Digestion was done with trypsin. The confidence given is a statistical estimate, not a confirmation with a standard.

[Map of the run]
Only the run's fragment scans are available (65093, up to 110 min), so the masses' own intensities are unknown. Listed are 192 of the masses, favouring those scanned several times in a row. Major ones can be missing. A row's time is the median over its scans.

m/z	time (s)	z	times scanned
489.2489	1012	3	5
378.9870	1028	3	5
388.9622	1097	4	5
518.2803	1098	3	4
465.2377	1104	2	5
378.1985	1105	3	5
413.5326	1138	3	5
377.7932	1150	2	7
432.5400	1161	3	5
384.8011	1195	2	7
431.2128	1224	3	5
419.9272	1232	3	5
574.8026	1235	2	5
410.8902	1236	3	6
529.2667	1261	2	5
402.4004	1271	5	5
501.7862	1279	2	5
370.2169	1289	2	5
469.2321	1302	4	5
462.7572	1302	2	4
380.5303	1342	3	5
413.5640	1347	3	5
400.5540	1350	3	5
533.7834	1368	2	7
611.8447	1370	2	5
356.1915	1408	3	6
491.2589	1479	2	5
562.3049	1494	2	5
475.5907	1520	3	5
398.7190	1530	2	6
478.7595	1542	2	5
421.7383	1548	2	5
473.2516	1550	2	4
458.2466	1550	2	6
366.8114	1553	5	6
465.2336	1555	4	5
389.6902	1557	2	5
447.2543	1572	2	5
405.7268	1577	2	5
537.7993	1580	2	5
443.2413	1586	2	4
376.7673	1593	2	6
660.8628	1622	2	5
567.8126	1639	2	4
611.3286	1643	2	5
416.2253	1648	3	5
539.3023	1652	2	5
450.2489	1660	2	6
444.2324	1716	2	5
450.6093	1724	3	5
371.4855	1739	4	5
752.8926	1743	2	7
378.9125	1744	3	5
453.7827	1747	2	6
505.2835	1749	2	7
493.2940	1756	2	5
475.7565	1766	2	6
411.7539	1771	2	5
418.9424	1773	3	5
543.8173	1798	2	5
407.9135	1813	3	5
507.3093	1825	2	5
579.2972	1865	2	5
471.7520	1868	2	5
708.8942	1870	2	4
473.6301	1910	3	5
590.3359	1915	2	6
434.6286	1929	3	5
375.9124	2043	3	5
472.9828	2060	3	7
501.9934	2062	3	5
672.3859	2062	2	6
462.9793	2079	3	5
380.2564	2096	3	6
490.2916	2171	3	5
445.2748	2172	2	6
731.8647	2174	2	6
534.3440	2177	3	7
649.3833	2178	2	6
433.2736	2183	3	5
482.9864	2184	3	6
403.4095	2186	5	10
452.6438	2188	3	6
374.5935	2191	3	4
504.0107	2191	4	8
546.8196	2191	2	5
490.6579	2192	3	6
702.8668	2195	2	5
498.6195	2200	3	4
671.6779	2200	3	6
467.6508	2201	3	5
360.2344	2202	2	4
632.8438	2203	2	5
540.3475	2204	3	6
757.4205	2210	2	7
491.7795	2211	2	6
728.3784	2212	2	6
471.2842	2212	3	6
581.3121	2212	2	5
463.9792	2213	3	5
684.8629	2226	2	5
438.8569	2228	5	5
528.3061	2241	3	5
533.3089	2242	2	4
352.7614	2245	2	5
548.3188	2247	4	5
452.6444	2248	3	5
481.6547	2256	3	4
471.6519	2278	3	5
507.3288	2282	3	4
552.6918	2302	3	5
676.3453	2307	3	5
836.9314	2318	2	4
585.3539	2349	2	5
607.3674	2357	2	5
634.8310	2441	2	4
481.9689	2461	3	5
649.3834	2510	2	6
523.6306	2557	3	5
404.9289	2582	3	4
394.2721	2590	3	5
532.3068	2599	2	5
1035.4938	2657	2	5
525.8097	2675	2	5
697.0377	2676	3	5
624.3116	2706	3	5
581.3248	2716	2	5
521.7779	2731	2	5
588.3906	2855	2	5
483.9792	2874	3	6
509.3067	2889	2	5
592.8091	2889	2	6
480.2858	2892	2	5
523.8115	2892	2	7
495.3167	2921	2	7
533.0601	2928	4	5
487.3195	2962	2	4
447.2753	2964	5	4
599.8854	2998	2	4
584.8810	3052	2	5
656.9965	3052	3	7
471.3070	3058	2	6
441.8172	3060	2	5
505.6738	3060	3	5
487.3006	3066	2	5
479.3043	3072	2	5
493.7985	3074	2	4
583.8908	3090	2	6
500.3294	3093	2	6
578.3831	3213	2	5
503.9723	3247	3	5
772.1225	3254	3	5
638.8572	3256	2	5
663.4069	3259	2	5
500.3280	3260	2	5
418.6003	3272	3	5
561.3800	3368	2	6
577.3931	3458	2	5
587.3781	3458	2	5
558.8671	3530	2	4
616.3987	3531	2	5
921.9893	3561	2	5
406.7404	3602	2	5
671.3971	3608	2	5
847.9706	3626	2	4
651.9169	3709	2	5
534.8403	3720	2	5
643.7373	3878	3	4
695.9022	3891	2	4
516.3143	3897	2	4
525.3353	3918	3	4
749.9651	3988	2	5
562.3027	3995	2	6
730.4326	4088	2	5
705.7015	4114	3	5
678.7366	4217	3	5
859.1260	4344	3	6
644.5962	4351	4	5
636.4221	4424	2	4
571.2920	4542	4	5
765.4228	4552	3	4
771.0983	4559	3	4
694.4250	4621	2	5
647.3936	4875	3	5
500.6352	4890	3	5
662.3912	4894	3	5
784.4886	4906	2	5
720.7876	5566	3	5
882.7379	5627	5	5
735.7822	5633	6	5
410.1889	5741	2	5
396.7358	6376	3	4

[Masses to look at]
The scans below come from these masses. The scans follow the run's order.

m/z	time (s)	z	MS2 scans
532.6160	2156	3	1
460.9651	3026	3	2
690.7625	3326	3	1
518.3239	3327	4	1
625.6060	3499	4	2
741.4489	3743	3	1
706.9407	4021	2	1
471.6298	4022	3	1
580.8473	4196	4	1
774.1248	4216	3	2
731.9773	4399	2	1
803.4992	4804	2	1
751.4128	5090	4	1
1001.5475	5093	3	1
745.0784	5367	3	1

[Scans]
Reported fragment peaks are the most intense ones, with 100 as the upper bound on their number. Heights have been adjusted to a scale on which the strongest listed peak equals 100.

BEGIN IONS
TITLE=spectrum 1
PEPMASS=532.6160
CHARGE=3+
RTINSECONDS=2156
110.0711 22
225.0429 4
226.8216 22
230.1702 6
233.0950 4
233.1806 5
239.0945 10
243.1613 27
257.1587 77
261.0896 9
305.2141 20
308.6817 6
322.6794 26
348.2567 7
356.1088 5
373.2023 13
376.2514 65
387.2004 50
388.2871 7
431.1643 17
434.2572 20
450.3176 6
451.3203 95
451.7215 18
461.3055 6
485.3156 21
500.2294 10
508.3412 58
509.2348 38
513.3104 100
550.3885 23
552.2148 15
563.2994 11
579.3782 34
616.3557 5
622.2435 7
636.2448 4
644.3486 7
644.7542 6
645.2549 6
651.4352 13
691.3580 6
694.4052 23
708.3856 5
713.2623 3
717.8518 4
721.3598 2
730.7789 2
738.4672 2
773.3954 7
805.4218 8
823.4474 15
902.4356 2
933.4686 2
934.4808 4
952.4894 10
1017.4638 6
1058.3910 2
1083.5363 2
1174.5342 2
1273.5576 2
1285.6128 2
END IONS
Proposed peptide: [TMTpro]-AHMEEDAGK[TMTpro]
Probability correct: 99%
Explained peaks: 110.0711 -> immonium H | 233.0950 -> internal ME-CO | 257.1587 -> b2(2+) | 261.0896 -> internal ME | 305.2141 -> tag ion | 322.6794 -> b3(2+) | 348.2567 -> a1 | 376.2514 -> b1 | 387.2004 -> b4(2+) | 451.3203 -> y1 | 451.7215 -> b5(2+) | 485.3156 -> a2 | 500.2294 -> b6-H2O(2+) | 508.3412 -> y2 | 509.2348 -> b6(2+) | 513.3104 -> b2 | 579.3782 -> y3 | 616.3557 -> a3 | 644.3486 -> b3 | 694.4052 -> y4 | 773.3954 -> b4 | 823.4474 -> y5 | 902.4356 -> b5 | 934.4808 -> y6-H2O | 952.4894 -> y6 | 1017.4638 -> b6 | 1083.5363 -> y7

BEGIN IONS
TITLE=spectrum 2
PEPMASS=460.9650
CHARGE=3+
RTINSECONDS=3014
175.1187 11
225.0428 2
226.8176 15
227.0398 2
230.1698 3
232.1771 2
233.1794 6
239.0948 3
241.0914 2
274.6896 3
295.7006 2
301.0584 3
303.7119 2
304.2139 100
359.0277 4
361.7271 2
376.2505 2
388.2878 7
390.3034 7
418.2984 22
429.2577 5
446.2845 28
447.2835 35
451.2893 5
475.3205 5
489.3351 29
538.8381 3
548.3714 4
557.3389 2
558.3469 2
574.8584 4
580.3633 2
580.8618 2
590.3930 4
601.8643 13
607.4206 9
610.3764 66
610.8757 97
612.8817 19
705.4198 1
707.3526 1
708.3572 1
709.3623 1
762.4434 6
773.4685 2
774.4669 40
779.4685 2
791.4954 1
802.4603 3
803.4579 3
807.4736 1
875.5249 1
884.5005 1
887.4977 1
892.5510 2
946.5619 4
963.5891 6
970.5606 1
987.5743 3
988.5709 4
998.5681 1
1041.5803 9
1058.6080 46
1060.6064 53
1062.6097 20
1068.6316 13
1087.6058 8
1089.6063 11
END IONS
Proposed peptide: [TMTpro]-IALGDK[TMTpro]R
Probability correct: 65%
Alternative assignments: [TMTpro]-LALGDK[TMTpro]R - 35%
Explained peaks for the first candidate: 175.1187 -> y1 | 295.7006 -> y2-NH3(2+) | 304.2139 -> y2(2+) | 361.7271 -> y3(2+) | 390.3034 -> a1 | 418.2984 -> b1 | 489.3351 -> b2 | 590.3930 -> y2-NH3 | 607.4206 -> y2 | 705.4198 -> y3-NH3 | 762.4434 -> y4-NH3 | 774.4669 -> b5 | 779.4685 -> y4 | 875.5249 -> y5-NH3 | 892.5510 -> y5 | 946.5619 -> y6-NH3 | 963.5891 -> y6

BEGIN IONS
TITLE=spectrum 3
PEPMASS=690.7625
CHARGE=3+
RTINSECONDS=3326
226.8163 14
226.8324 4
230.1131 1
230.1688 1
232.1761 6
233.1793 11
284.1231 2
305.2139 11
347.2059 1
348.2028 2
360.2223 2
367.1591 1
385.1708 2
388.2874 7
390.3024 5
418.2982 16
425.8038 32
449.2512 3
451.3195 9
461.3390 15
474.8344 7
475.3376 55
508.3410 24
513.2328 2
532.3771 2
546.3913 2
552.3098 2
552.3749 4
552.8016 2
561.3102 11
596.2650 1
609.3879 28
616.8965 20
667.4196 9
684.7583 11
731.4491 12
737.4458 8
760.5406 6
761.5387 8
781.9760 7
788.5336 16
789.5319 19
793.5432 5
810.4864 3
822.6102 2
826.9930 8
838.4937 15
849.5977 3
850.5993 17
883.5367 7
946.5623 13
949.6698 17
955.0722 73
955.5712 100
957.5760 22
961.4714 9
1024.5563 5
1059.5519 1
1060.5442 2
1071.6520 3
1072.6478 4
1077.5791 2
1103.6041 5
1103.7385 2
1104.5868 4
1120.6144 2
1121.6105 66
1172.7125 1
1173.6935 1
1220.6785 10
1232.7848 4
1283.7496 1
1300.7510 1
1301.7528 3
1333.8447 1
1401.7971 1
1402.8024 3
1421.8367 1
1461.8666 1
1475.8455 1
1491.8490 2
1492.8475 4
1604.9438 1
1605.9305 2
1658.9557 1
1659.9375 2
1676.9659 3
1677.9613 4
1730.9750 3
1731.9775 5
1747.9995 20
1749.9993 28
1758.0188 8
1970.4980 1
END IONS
Proposed peptide: [TMTpro]-LK[TMTpro]VPGETQTGK[TMTpro]
Probability correct: 99%
Explained peaks: 230.1131 -> internal TQ | 284.1231 -> internal PGE | 305.2139 -> tag ion | 360.2223 -> y4-H2O(2+) | 385.1708 -> internal PGET | 390.3024 -> a1 | 418.2982 -> b1 | 425.8038 -> b2(2+) | 451.3195 -> y1 | 475.3376 -> b3(2+) | 508.3410 -> y2 | 513.2328 -> internal PGETQ | 532.3771 -> internal K[TMTpro]V | 552.3098 -> y8-H2O(2+) | 552.3749 -> b5(2+) | 552.8016 -> y8-NH3(2+) | 561.3102 -> y8(2+) | 609.3879 -> y3 | 616.8965 -> b6(2+) | 667.4196 -> b7(2+) | 684.7583 -> parent-H2O(3+) | 731.4491 -> b8(2+) | 737.4458 -> y4 | 781.9760 -> b9(2+) | 810.4864 -> b10(2+) | 822.6102 -> a2 | 826.9930 -> y10(2+) | 838.4937 -> y5 | 850.5993 -> b2 | 949.6698 -> b3 | 1024.5563 -> y7 | 1103.6041 -> y8-H2O | 1103.7385 -> b5 | 1104.5868 -> y8-NH3 | 1121.6105 -> y8 | 1220.6785 -> y9 | 1232.7848 -> b6

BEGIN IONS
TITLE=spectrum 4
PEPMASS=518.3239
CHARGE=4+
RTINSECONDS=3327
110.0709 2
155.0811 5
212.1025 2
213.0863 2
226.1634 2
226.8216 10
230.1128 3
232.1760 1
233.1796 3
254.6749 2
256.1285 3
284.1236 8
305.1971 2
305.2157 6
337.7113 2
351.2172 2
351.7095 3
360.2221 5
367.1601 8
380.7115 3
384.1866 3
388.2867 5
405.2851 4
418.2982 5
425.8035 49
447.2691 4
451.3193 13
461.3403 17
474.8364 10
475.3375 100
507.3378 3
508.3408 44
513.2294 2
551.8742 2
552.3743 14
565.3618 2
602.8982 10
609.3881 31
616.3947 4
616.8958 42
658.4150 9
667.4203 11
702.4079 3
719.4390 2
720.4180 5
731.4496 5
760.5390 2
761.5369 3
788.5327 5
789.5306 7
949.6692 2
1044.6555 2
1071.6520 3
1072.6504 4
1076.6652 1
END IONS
Same neutral mass as scan 3, in a different charge state and at about the same time. Recurring here: scan 3's b3(2+), b5(2+), b6(2+), b7(2+), b8(2+), y1, y2 and y3.
Proposed peptide: [TMTpro]-LK[TMTpro]VPGETQTGK[TMTpro]
Probability correct: 99%
Explained peaks: 155.0811 -> internal PG | 212.1025 -> internal TQ-H2O | 226.1634 -> y1(2+) | 230.1128 -> internal TQ | 254.6749 -> y2(2+) | 284.1236 -> internal PGE | 305.1971 -> y3(2+) | 305.2157 -> tag ion | 360.2221 -> y4-H2O(2+) | 418.2982 -> b1 | 425.8035 -> b2(2+) | 451.3193 -> y1 | 475.3375 -> b3(2+) | 508.3408 -> y2 | 513.2294 -> internal PGETQ | 552.3743 -> b5(2+) | 609.3881 -> y3 | 616.8958 -> b6(2+) | 658.4150 -> b7-H2O(2+) | 667.4203 -> b7(2+) | 719.4390 -> y4-H2O | 720.4180 -> y4-NH3 | 731.4496 -> b8(2+) | 949.6692 -> b3

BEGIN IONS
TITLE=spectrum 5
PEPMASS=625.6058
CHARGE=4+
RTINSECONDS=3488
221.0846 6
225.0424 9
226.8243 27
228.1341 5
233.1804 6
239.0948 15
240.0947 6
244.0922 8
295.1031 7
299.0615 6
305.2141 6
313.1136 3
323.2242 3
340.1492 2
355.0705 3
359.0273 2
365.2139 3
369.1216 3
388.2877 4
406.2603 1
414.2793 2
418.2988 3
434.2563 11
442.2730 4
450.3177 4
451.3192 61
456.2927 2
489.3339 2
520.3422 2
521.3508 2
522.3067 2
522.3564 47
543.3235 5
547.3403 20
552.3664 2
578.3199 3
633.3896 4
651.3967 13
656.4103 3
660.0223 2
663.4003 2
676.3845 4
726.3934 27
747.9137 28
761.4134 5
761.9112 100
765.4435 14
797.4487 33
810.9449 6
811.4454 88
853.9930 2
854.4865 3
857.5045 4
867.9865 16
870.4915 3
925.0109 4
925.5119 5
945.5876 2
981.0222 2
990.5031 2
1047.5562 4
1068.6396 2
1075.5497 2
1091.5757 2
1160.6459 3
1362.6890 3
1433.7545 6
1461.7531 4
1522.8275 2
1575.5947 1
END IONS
Proposed peptide: [TMTpro]-ELPPEERPAAGAVINEAK[TMTpro]
Probability correct: 99%
Explained peaks: 228.1341 -> internal IN | 244.0922 -> internal NE | 305.2141 -> tag ion | 406.2603 -> a1 | 434.2563 -> b1 | 451.3192 -> y1 | 522.3564 -> y2 | 547.3403 -> b2 | 578.3199 -> b7(2+) | 633.3896 -> y3-H2O | 651.3967 -> y3 | 726.3934 -> b11(2+) | 761.9112 -> b12(2+) | 765.4435 -> y4 | 811.4454 -> b13(2+) | 867.9865 -> b14(2+) | 870.4915 -> b5 | 925.0109 -> b15(2+) | 925.5119 -> b15(2+) M+1 | 981.0222 -> b16-NH3(2+) | 1522.8275 -> b12

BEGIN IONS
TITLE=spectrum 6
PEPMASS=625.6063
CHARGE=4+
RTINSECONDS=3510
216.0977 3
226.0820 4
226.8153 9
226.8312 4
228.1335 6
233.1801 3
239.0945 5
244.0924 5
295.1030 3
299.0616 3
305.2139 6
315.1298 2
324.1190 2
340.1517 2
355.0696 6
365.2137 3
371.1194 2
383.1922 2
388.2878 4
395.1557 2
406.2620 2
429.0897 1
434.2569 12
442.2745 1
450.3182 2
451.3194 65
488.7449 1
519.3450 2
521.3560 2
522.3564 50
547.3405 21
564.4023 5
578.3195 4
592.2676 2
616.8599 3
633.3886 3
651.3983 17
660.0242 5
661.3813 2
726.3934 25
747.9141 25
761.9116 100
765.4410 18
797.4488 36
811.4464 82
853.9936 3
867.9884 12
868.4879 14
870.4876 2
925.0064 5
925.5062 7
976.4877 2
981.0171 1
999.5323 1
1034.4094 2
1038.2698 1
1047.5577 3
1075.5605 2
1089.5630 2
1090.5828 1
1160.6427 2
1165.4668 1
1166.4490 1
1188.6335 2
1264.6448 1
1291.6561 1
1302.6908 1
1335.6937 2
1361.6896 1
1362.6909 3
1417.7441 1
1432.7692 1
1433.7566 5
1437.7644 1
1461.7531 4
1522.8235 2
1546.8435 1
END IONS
Same precursor as scan 5 and at about the same time. The peaks in common include that scan's b12(2+), b13(2+), b14(2+), b15(2+), y1, y2, y3 and y4.
Proposed peptide: [TMTpro]-ELPPEERPAAGAVINEAK[TMTpro]
Probability correct: 99%
Explained peaks: 216.0977 -> internal NE-CO | 226.0820 -> internal NE-H2O | 228.1335 -> internal IN | 244.0924 -> internal NE | 305.2139 -> tag ion | 315.1298 -> internal NEA | 406.2620 -> a1 | 434.2569 -> b1 | 451.3194 -> y1 | 519.3450 -> a2 | 522.3564 -> y2 | 547.3405 -> b2 | 578.3195 -> b7(2+) | 633.3886 -> y3-H2O | 651.3983 -> y3 | 726.3934 -> b11(2+) | 761.9116 -> b12(2+) | 765.4410 -> y4 | 811.4464 -> b13(2+) | 867.9884 -> b14(2+) | 868.4879 -> b14(2+) M+1 | 870.4876 -> b5 | 925.0064 -> b15(2+) | 925.5062 -> b15(2+) M+1 | 981.0171 -> b16-NH3(2+) | 999.5323 -> b6 | 1433.7566 -> b11-H2O | 1522.8235 -> b12

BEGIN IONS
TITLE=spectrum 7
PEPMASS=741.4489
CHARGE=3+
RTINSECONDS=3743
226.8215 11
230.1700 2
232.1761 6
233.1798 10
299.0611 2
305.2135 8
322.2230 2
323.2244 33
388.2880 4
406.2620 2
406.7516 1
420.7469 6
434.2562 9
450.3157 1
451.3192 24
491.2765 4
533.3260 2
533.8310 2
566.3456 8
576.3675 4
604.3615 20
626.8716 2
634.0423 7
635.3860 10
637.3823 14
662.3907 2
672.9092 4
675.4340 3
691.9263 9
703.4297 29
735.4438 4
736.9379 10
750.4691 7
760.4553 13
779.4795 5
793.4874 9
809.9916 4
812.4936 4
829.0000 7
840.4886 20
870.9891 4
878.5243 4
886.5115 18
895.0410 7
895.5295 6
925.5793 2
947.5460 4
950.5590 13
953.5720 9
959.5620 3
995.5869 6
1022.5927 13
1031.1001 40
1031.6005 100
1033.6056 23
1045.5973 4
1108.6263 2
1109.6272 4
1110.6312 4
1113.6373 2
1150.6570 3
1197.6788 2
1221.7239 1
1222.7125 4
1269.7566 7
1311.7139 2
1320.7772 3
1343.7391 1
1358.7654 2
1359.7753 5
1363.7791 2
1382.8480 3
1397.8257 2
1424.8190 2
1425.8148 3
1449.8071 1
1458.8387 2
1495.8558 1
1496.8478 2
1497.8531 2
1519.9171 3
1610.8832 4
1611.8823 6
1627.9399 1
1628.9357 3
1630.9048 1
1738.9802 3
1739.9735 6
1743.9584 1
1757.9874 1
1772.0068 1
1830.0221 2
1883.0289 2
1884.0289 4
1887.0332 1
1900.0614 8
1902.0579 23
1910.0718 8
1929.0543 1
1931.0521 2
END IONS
Proposed peptide: unknown

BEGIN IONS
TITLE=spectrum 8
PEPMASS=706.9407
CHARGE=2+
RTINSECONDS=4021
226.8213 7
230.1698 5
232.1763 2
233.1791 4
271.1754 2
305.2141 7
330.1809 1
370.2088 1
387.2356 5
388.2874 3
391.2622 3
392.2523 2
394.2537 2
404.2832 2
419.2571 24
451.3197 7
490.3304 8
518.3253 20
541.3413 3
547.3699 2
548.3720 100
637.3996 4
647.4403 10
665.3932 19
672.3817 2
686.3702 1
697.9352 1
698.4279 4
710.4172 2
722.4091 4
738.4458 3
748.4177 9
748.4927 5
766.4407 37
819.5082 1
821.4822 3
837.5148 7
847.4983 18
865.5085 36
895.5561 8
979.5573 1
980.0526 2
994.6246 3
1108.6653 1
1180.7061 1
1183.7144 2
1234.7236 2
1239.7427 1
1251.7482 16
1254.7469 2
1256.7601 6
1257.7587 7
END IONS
Proposed peptide: [TMTpro]-NVFTVPK[TMTpro]
Probability correct: 99%
Explained peaks: 305.2141 -> tag ion | 391.2622 -> a1 | 419.2571 -> b1 | 451.3197 -> y1 | 490.3304 -> a2 | 518.3253 -> b2 | 548.3720 -> y2 | 637.3996 -> a3 | 647.4403 -> y3 | 665.3932 -> b3 | 697.9352 -> parent-H2O(2+) | 698.4279 -> parent-NH3(2+) | 738.4458 -> a4 | 748.4927 -> y4 | 766.4407 -> b4 | 837.5148 -> a5 | 847.4983 -> b5-H2O | 865.5085 -> b5 | 895.5561 -> y5 | 994.6246 -> y6

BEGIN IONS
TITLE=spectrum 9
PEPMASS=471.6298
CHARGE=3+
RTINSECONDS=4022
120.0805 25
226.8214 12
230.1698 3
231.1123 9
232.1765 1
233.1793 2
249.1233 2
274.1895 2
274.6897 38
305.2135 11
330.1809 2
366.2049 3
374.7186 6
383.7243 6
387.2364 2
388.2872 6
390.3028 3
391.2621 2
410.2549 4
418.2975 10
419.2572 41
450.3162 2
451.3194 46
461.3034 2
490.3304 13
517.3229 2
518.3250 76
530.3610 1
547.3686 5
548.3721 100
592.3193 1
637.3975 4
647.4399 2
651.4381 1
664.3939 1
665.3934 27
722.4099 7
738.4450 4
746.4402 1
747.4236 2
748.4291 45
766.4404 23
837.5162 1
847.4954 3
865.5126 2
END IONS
Same neutral mass as scan 8, at another charge and at about the same time. Shared peaks include that scan's b1, b2, b3, b4, b5, y1, y2 and y3.
Proposed peptide: [TMTpro]-NVFTVPK[TMTpro]
Probability correct: 99%
Explained peaks: 120.0805 -> immonium F | 231.1123 -> internal FT-H2O | 249.1233 -> internal FT | 274.6897 -> y2(2+) | 305.2135 -> tag ion | 391.2621 -> a1 | 419.2572 -> b1 | 451.3194 -> y1 | 490.3304 -> a2 | 518.3250 -> b2 | 530.3610 -> y2-H2O | 548.3721 -> y2 | 637.3975 -> a3 | 647.4399 -> y3 | 665.3934 -> b3 | 738.4450 -> a4 | 748.4291 -> b4-H2O | 766.4404 -> b4 | 837.5162 -> a5 | 847.4954 -> b5-H2O | 865.5126 -> b5

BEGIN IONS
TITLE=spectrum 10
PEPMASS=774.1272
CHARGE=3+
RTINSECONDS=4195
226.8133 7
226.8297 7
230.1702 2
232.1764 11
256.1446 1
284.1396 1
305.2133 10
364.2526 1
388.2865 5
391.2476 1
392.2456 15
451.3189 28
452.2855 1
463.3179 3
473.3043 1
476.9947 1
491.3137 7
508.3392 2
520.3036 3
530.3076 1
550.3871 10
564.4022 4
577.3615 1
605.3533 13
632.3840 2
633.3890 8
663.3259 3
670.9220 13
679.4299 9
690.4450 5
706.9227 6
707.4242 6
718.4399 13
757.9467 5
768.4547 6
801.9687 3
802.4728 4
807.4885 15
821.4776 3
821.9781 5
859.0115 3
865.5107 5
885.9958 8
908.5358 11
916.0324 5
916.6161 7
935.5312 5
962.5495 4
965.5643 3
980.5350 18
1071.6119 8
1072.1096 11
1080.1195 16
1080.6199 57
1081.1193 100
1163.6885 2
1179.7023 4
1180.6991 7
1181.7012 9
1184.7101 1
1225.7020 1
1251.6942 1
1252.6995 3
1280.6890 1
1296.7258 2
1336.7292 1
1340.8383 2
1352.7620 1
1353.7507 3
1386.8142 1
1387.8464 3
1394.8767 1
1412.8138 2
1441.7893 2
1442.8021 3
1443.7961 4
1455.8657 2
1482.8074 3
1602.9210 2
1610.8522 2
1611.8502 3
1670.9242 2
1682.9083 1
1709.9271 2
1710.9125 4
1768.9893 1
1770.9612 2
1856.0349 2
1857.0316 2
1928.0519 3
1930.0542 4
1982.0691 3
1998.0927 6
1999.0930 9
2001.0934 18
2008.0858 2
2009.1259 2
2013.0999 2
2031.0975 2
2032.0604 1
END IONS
Proposed peptide: [TMTpro]-SVNIFDK[TMTpro]TGAEVK[TMTpro]
Probability correct: 99%
Explained peaks: 305.2133 -> tag ion | 364.2526 -> a1 | 392.2456 -> b1 | 451.3189 -> y1 | 463.3179 -> a2 | 473.3043 -> b2-H2O | 491.3137 -> b2 | 550.3871 -> y2 | 577.3615 -> a3 | 605.3533 -> b3 | 670.9220 -> y7(2+) | 679.4299 -> y3 | 690.4450 -> a4 | 706.9227 -> b7(2+) | 707.4242 -> b7(2+) M+1 | 718.4399 -> b4 | 768.4547 -> parent-NH3(3+) | 801.9687 -> y9(2+) | 802.4728 -> y9(2+) M+1 | 807.4885 -> y5 | 821.4776 -> b10(2+) | 821.9781 -> b10(2+) M+1 | 865.5107 -> b5 | 885.9958 -> b11(2+) | 908.5358 -> y6 | 935.5312 -> b12(2+) | 980.5350 -> b6 | 1340.8383 -> y7 | 1455.8657 -> y8 | 1602.9210 -> y9

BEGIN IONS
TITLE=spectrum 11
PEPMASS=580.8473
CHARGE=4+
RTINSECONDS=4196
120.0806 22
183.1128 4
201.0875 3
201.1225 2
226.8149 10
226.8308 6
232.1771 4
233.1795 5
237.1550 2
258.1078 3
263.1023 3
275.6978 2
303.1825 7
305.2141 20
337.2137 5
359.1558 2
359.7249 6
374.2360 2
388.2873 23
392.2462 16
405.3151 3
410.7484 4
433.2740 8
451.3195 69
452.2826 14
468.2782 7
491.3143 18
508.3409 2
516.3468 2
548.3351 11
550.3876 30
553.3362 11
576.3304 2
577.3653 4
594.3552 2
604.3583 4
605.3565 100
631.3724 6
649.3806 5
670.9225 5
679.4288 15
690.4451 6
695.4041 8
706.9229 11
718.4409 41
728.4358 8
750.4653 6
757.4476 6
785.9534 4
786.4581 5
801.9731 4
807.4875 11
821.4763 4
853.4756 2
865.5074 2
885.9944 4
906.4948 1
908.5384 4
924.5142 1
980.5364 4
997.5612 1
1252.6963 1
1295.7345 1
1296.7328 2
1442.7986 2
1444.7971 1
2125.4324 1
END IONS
The same neutral mass as scan 10, at another charge and at about the same time. Recurring here: that scan's b11(2+), y1, y2, y3, y5, y6, y7(2+) and y9(2+).
Proposed peptide: [TMTpro]-SVNIFDK[TMTpro]TGAEVK[TMTpro]
Probability correct: 99%
Explained peaks: 120.0806 -> immonium F | 201.0875 -> internal AE | 258.1078 -> internal GAE | 263.1023 -> internal FD | 275.6978 -> y2(2+) | 305.2141 -> tag ion | 359.1558 -> internal TGAE | 392.2462 -> b1 | 451.3195 -> y1 | 491.3143 -> b2 | 548.3351 -> internal DK[TMTpro] | 550.3876 -> y2 | 577.3653 -> a3 | 605.3565 -> b3 | 631.3724 -> internal DK[TMTpro]T-H2O | 649.3806 -> internal DK[TMTpro]T | 670.9225 -> y7(2+) | 679.4288 -> y3 | 690.4451 -> a4 | 695.4041 -> internal FDK[TMTpro] | 706.9229 -> b7(2+) | 718.4409 -> b4 | 728.4358 -> y8(2+) | 750.4653 -> y4 | 757.4476 -> b8(2+) | 785.9534 -> b9(2+) | 786.4581 -> b9(2+) M+1 | 801.9731 -> y9(2+) | 807.4875 -> y5 | 821.4763 -> b10(2+) | 865.5074 -> b5 | 885.9944 -> b11(2+) | 908.5384 -> y6 | 980.5364 -> b6

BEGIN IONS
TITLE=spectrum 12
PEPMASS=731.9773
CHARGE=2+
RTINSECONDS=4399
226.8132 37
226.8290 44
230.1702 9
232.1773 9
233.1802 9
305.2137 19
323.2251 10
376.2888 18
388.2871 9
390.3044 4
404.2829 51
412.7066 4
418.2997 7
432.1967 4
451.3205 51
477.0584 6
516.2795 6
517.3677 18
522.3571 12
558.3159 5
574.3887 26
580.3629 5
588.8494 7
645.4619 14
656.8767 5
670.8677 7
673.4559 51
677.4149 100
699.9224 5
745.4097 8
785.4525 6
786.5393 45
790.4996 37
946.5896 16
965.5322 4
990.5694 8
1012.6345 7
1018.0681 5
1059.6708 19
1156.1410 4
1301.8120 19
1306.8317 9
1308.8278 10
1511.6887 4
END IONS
Proposed peptide: [TMTpro]-VIGVLPEK[TMTpro]
Probability correct: 99%
Explained peaks: 305.2137 -> tag ion | 376.2888 -> a1 | 404.2829 -> b1 | 451.3205 -> y1 | 517.3677 -> b2 | 574.3887 -> b3 | 580.3629 -> y2 | 645.4619 -> a4 | 673.4559 -> b4 | 677.4149 -> y3 | 786.5393 -> b5 | 790.4996 -> y4 | 946.5896 -> y6 | 1012.6345 -> b7 | 1059.6708 -> y7

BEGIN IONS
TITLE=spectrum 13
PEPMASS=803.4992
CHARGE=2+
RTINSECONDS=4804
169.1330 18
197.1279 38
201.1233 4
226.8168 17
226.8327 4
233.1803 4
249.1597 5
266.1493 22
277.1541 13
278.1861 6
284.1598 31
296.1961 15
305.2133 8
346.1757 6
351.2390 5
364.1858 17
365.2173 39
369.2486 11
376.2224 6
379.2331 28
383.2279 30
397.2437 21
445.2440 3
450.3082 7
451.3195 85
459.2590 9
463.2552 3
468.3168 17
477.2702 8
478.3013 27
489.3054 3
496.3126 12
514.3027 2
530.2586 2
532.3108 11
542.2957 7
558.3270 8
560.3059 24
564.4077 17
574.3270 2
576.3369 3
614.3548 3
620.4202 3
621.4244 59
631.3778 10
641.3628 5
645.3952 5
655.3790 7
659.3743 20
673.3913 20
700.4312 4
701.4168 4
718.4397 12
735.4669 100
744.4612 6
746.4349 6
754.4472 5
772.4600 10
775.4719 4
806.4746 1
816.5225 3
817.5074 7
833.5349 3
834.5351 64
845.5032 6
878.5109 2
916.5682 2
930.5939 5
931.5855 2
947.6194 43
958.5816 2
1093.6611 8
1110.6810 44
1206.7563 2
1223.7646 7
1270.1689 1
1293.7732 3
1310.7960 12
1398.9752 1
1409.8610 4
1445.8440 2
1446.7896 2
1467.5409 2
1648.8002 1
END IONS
Proposed peptide: VPVSIYLVNGIK[TMTpro]
Probability correct: 99%
Explained peaks: 169.1330 -> a2 | 197.1279 -> b2 | 201.1233 -> internal SI | 249.1597 -> internal IY-CO | 266.1493 -> internal PVS-H2O | 277.1541 -> internal IY | 278.1861 -> b3-H2O | 284.1598 -> internal PVS | 296.1961 -> b3 | 305.2133 -> tag ion | 346.1757 -> internal SIY-H2O | 364.1858 -> internal SIY | 365.2173 -> b4-H2O | 376.2224 -> internal YLV | 383.2279 -> b4 | 397.2437 -> internal PVSI | 451.3195 -> y1 | 463.2552 -> internal VSIY | 468.3168 -> a5 | 477.2702 -> internal SIYL | 478.3013 -> b5-H2O | 489.3054 -> internal IYLV | 496.3126 -> b5 | 560.3059 -> internal PVSIY | 564.4077 -> y2 | 621.4244 -> y3 | 631.3778 -> a6 | 641.3628 -> b6-H2O | 659.3743 -> b6 | 673.3913 -> internal PVSIYL | 718.4397 -> y4-NH3 | 735.4669 -> y4 | 744.4612 -> a7 | 754.4472 -> b7-H2O | 772.4600 -> b7 | 817.5074 -> y5-NH3 | 834.5351 -> y5 | 930.5939 -> y6-NH3 | 947.6194 -> y6 | 1093.6611 -> y7-NH3 | 1110.6810 -> y7 | 1223.7646 -> y8 | 1293.7732 -> y9-NH3 | 1310.7960 -> y9 | 1409.8610 -> y10

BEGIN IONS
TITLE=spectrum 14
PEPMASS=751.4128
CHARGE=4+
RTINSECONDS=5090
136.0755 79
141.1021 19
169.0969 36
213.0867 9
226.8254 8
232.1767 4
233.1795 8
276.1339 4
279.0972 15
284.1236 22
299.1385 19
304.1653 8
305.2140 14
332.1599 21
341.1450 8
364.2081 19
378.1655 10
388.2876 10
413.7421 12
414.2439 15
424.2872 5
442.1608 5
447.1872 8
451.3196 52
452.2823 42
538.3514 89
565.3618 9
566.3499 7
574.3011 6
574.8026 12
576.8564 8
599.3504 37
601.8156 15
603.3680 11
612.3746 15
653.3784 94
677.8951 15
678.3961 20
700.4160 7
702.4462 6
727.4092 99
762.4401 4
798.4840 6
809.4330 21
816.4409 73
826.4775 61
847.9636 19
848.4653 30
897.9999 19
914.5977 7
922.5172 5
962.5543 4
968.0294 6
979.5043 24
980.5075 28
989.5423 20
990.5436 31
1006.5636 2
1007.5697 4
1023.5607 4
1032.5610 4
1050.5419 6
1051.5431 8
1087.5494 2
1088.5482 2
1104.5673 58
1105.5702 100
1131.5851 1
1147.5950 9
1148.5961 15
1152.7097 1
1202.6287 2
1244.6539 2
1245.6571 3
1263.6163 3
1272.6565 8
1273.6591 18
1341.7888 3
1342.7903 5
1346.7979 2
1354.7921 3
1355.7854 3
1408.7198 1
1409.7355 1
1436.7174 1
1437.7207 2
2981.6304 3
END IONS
Proposed peptide: [TMTpro]-AAAIAVIHTAMPAGDVWTIDQ[Deamidated]NK[TMTpro]
Probability correct: 45%
Alternative assignments: [TMTpro]-AAAIAVIHTAMPAGDVWTIDQN[Deamidated]K[TMTpro] - 40%
Explained peaks for the first candidate: 305.2140 -> tag ion | 451.3196 -> y1 | 565.3618 -> y2 | 576.8564 -> b9(2+) | 603.3680 -> b10-H2O(2+) | 612.3746 -> b10(2+) | 677.8951 -> b11(2+) | 678.3961 -> b11(2+) M+1 | 702.4462 -> b5 | 809.4330 -> y4 | 847.9636 -> b15(2+) | 848.4653 -> b15(2+) M+1 | 914.5977 -> b7 | 922.5172 -> y5 | 990.5436 -> b17(2+) | 1023.5607 -> y6 | 1152.7097 -> b9 | 1354.7921 -> b11 | 1355.7854 -> b11 M+1

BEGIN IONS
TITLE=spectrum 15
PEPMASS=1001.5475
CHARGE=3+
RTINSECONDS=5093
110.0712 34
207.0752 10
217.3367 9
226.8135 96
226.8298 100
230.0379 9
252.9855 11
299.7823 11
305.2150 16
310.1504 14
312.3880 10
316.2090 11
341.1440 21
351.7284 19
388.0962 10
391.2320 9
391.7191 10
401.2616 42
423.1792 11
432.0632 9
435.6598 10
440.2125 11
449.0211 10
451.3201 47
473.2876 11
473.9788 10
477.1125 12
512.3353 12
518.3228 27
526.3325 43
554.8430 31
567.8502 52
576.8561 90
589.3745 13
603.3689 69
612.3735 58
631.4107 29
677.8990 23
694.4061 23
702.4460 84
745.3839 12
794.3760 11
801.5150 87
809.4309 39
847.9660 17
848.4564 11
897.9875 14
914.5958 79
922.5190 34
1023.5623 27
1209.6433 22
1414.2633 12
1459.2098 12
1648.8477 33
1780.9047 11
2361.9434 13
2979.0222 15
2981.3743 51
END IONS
Proposed peptide: [TMTpro]-AAAIAVIHTAMPAGDVWTIDQN[Deamidated]K[TMTpro]
Probability correct: 75%
Alternative assignments: [TMTpro]-AAAIAVIHTAMPAGDVWTIDQ[Deamidated]NK[TMTpro] - 25%
Explained peaks for the first candidate: 110.0712 -> immonium H | 305.2150 -> tag ion | 310.1504 -> internal HTA | 341.1440 -> internal PAGD | 440.2125 -> internal PAGDV | 451.3201 -> y1 | 518.3228 -> b3 | 526.3325 -> b8(2+) | 567.8502 -> b9-H2O(2+) | 576.8561 -> b9(2+) | 603.3689 -> b10-H2O(2+) | 612.3735 -> b10(2+) | 631.4107 -> b4 | 677.8990 -> b11(2+) | 694.4061 -> y3 | 702.4460 -> b5 | 801.5150 -> b6 | 809.4309 -> y4 | 847.9660 -> b15(2+) | 914.5958 -> b7 | 922.5190 -> y5 | 1023.5623 -> y6 | 1209.6433 -> y7 | 1648.8477 -> y12

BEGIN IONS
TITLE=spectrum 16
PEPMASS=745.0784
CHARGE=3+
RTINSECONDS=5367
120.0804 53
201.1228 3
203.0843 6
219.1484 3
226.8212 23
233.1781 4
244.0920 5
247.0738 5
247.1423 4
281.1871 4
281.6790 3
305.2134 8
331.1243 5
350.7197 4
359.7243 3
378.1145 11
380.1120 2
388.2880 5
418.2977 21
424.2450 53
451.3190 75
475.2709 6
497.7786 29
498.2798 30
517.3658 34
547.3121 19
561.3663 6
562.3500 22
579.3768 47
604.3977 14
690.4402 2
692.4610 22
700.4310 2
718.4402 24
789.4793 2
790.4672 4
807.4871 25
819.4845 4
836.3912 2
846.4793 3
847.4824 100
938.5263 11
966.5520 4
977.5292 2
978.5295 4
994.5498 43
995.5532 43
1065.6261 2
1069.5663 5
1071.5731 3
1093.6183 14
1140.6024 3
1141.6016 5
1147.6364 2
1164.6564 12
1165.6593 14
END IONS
Proposed peptide: [TMTpro]-LVSNEFVAMMDLQK[TMTpro]
Probability correct: 99%
Explained peaks: 120.0804 -> immonium F | 203.0843 -> internal AM | 219.1484 -> internal FV-CO | 244.0920 -> internal NE | 247.0738 -> internal MD | 247.1423 -> internal FV | 281.6790 -> y2-NH3(2+) | 305.2134 -> tag ion | 331.1243 -> internal SNE | 378.1145 -> internal MMD | 418.2977 -> b1 | 451.3190 -> y1 | 517.3658 -> b2 | 561.3663 -> y2-H2O | 562.3500 -> y2-NH3 | 579.3768 -> y2 | 604.3977 -> b3 | 690.4402 -> a4 | 692.4610 -> y3 | 700.4310 -> b4-H2O | 718.4402 -> b4 | 789.4793 -> y4-H2O | 790.4672 -> y4-NH3 | 807.4871 -> y4 | 819.4845 -> a5 | 847.4824 -> b5 | 938.5263 -> y5 | 966.5520 -> a6 | 977.5292 -> b6-NH3 | 994.5498 -> b6 | 995.5532 -> b6 M+1 | 1065.6261 -> a7 | 1069.5663 -> y6 | 1093.6183 -> b7 | 1140.6024 -> y7 | 1147.6364 -> b8-NH3 | 1164.6564 -> b8 | 1165.6593 -> b8 M+1

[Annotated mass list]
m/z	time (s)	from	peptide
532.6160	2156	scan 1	[TMTpro]-AHMEEDAGK[TMTpro]
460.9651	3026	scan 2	[TMTpro]-IALGDK[TMTpro]R (I or L uncertain)
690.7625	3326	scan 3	[TMTpro]-LK[TMTpro]VPGETQTGK[TMTpro]
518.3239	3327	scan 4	[TMTpro]-LK[TMTpro]VPGETQTGK[TMTpro]
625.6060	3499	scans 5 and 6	[TMTpro]-ELPPEERPAAGAVINEAK[TMTpro]
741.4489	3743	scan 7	no label
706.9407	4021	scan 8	[TMTpro]-NVFTVPK[TMTpro]
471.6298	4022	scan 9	[TMTpro]-NVFTVPK[TMTpro]
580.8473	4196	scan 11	[TMTpro]-SVNIFDK[TMTpro]TGAEVK[TMTpro]
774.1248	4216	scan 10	[TMTpro]-SVNIFDK[TMTpro]TGAEVK[TMTpro]
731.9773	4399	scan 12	[TMTpro]-VIGVLPEK[TMTpro]
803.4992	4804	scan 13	VPVSIYLVNGIK[TMTpro]
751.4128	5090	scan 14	[TMTpro]-AAAIAVIHTAMPAGDVWTIDQ[Deamidated]NK[TMTpro] (site uncertain)
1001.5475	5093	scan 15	[TMTpro]-AAAIAVIHTAMPAGDVWTIDQN[Deamidated]K[TMTpro] (site uncertain)
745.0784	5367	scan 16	[TMTpro]-LVSNEFVAMMDLQK[TMTpro]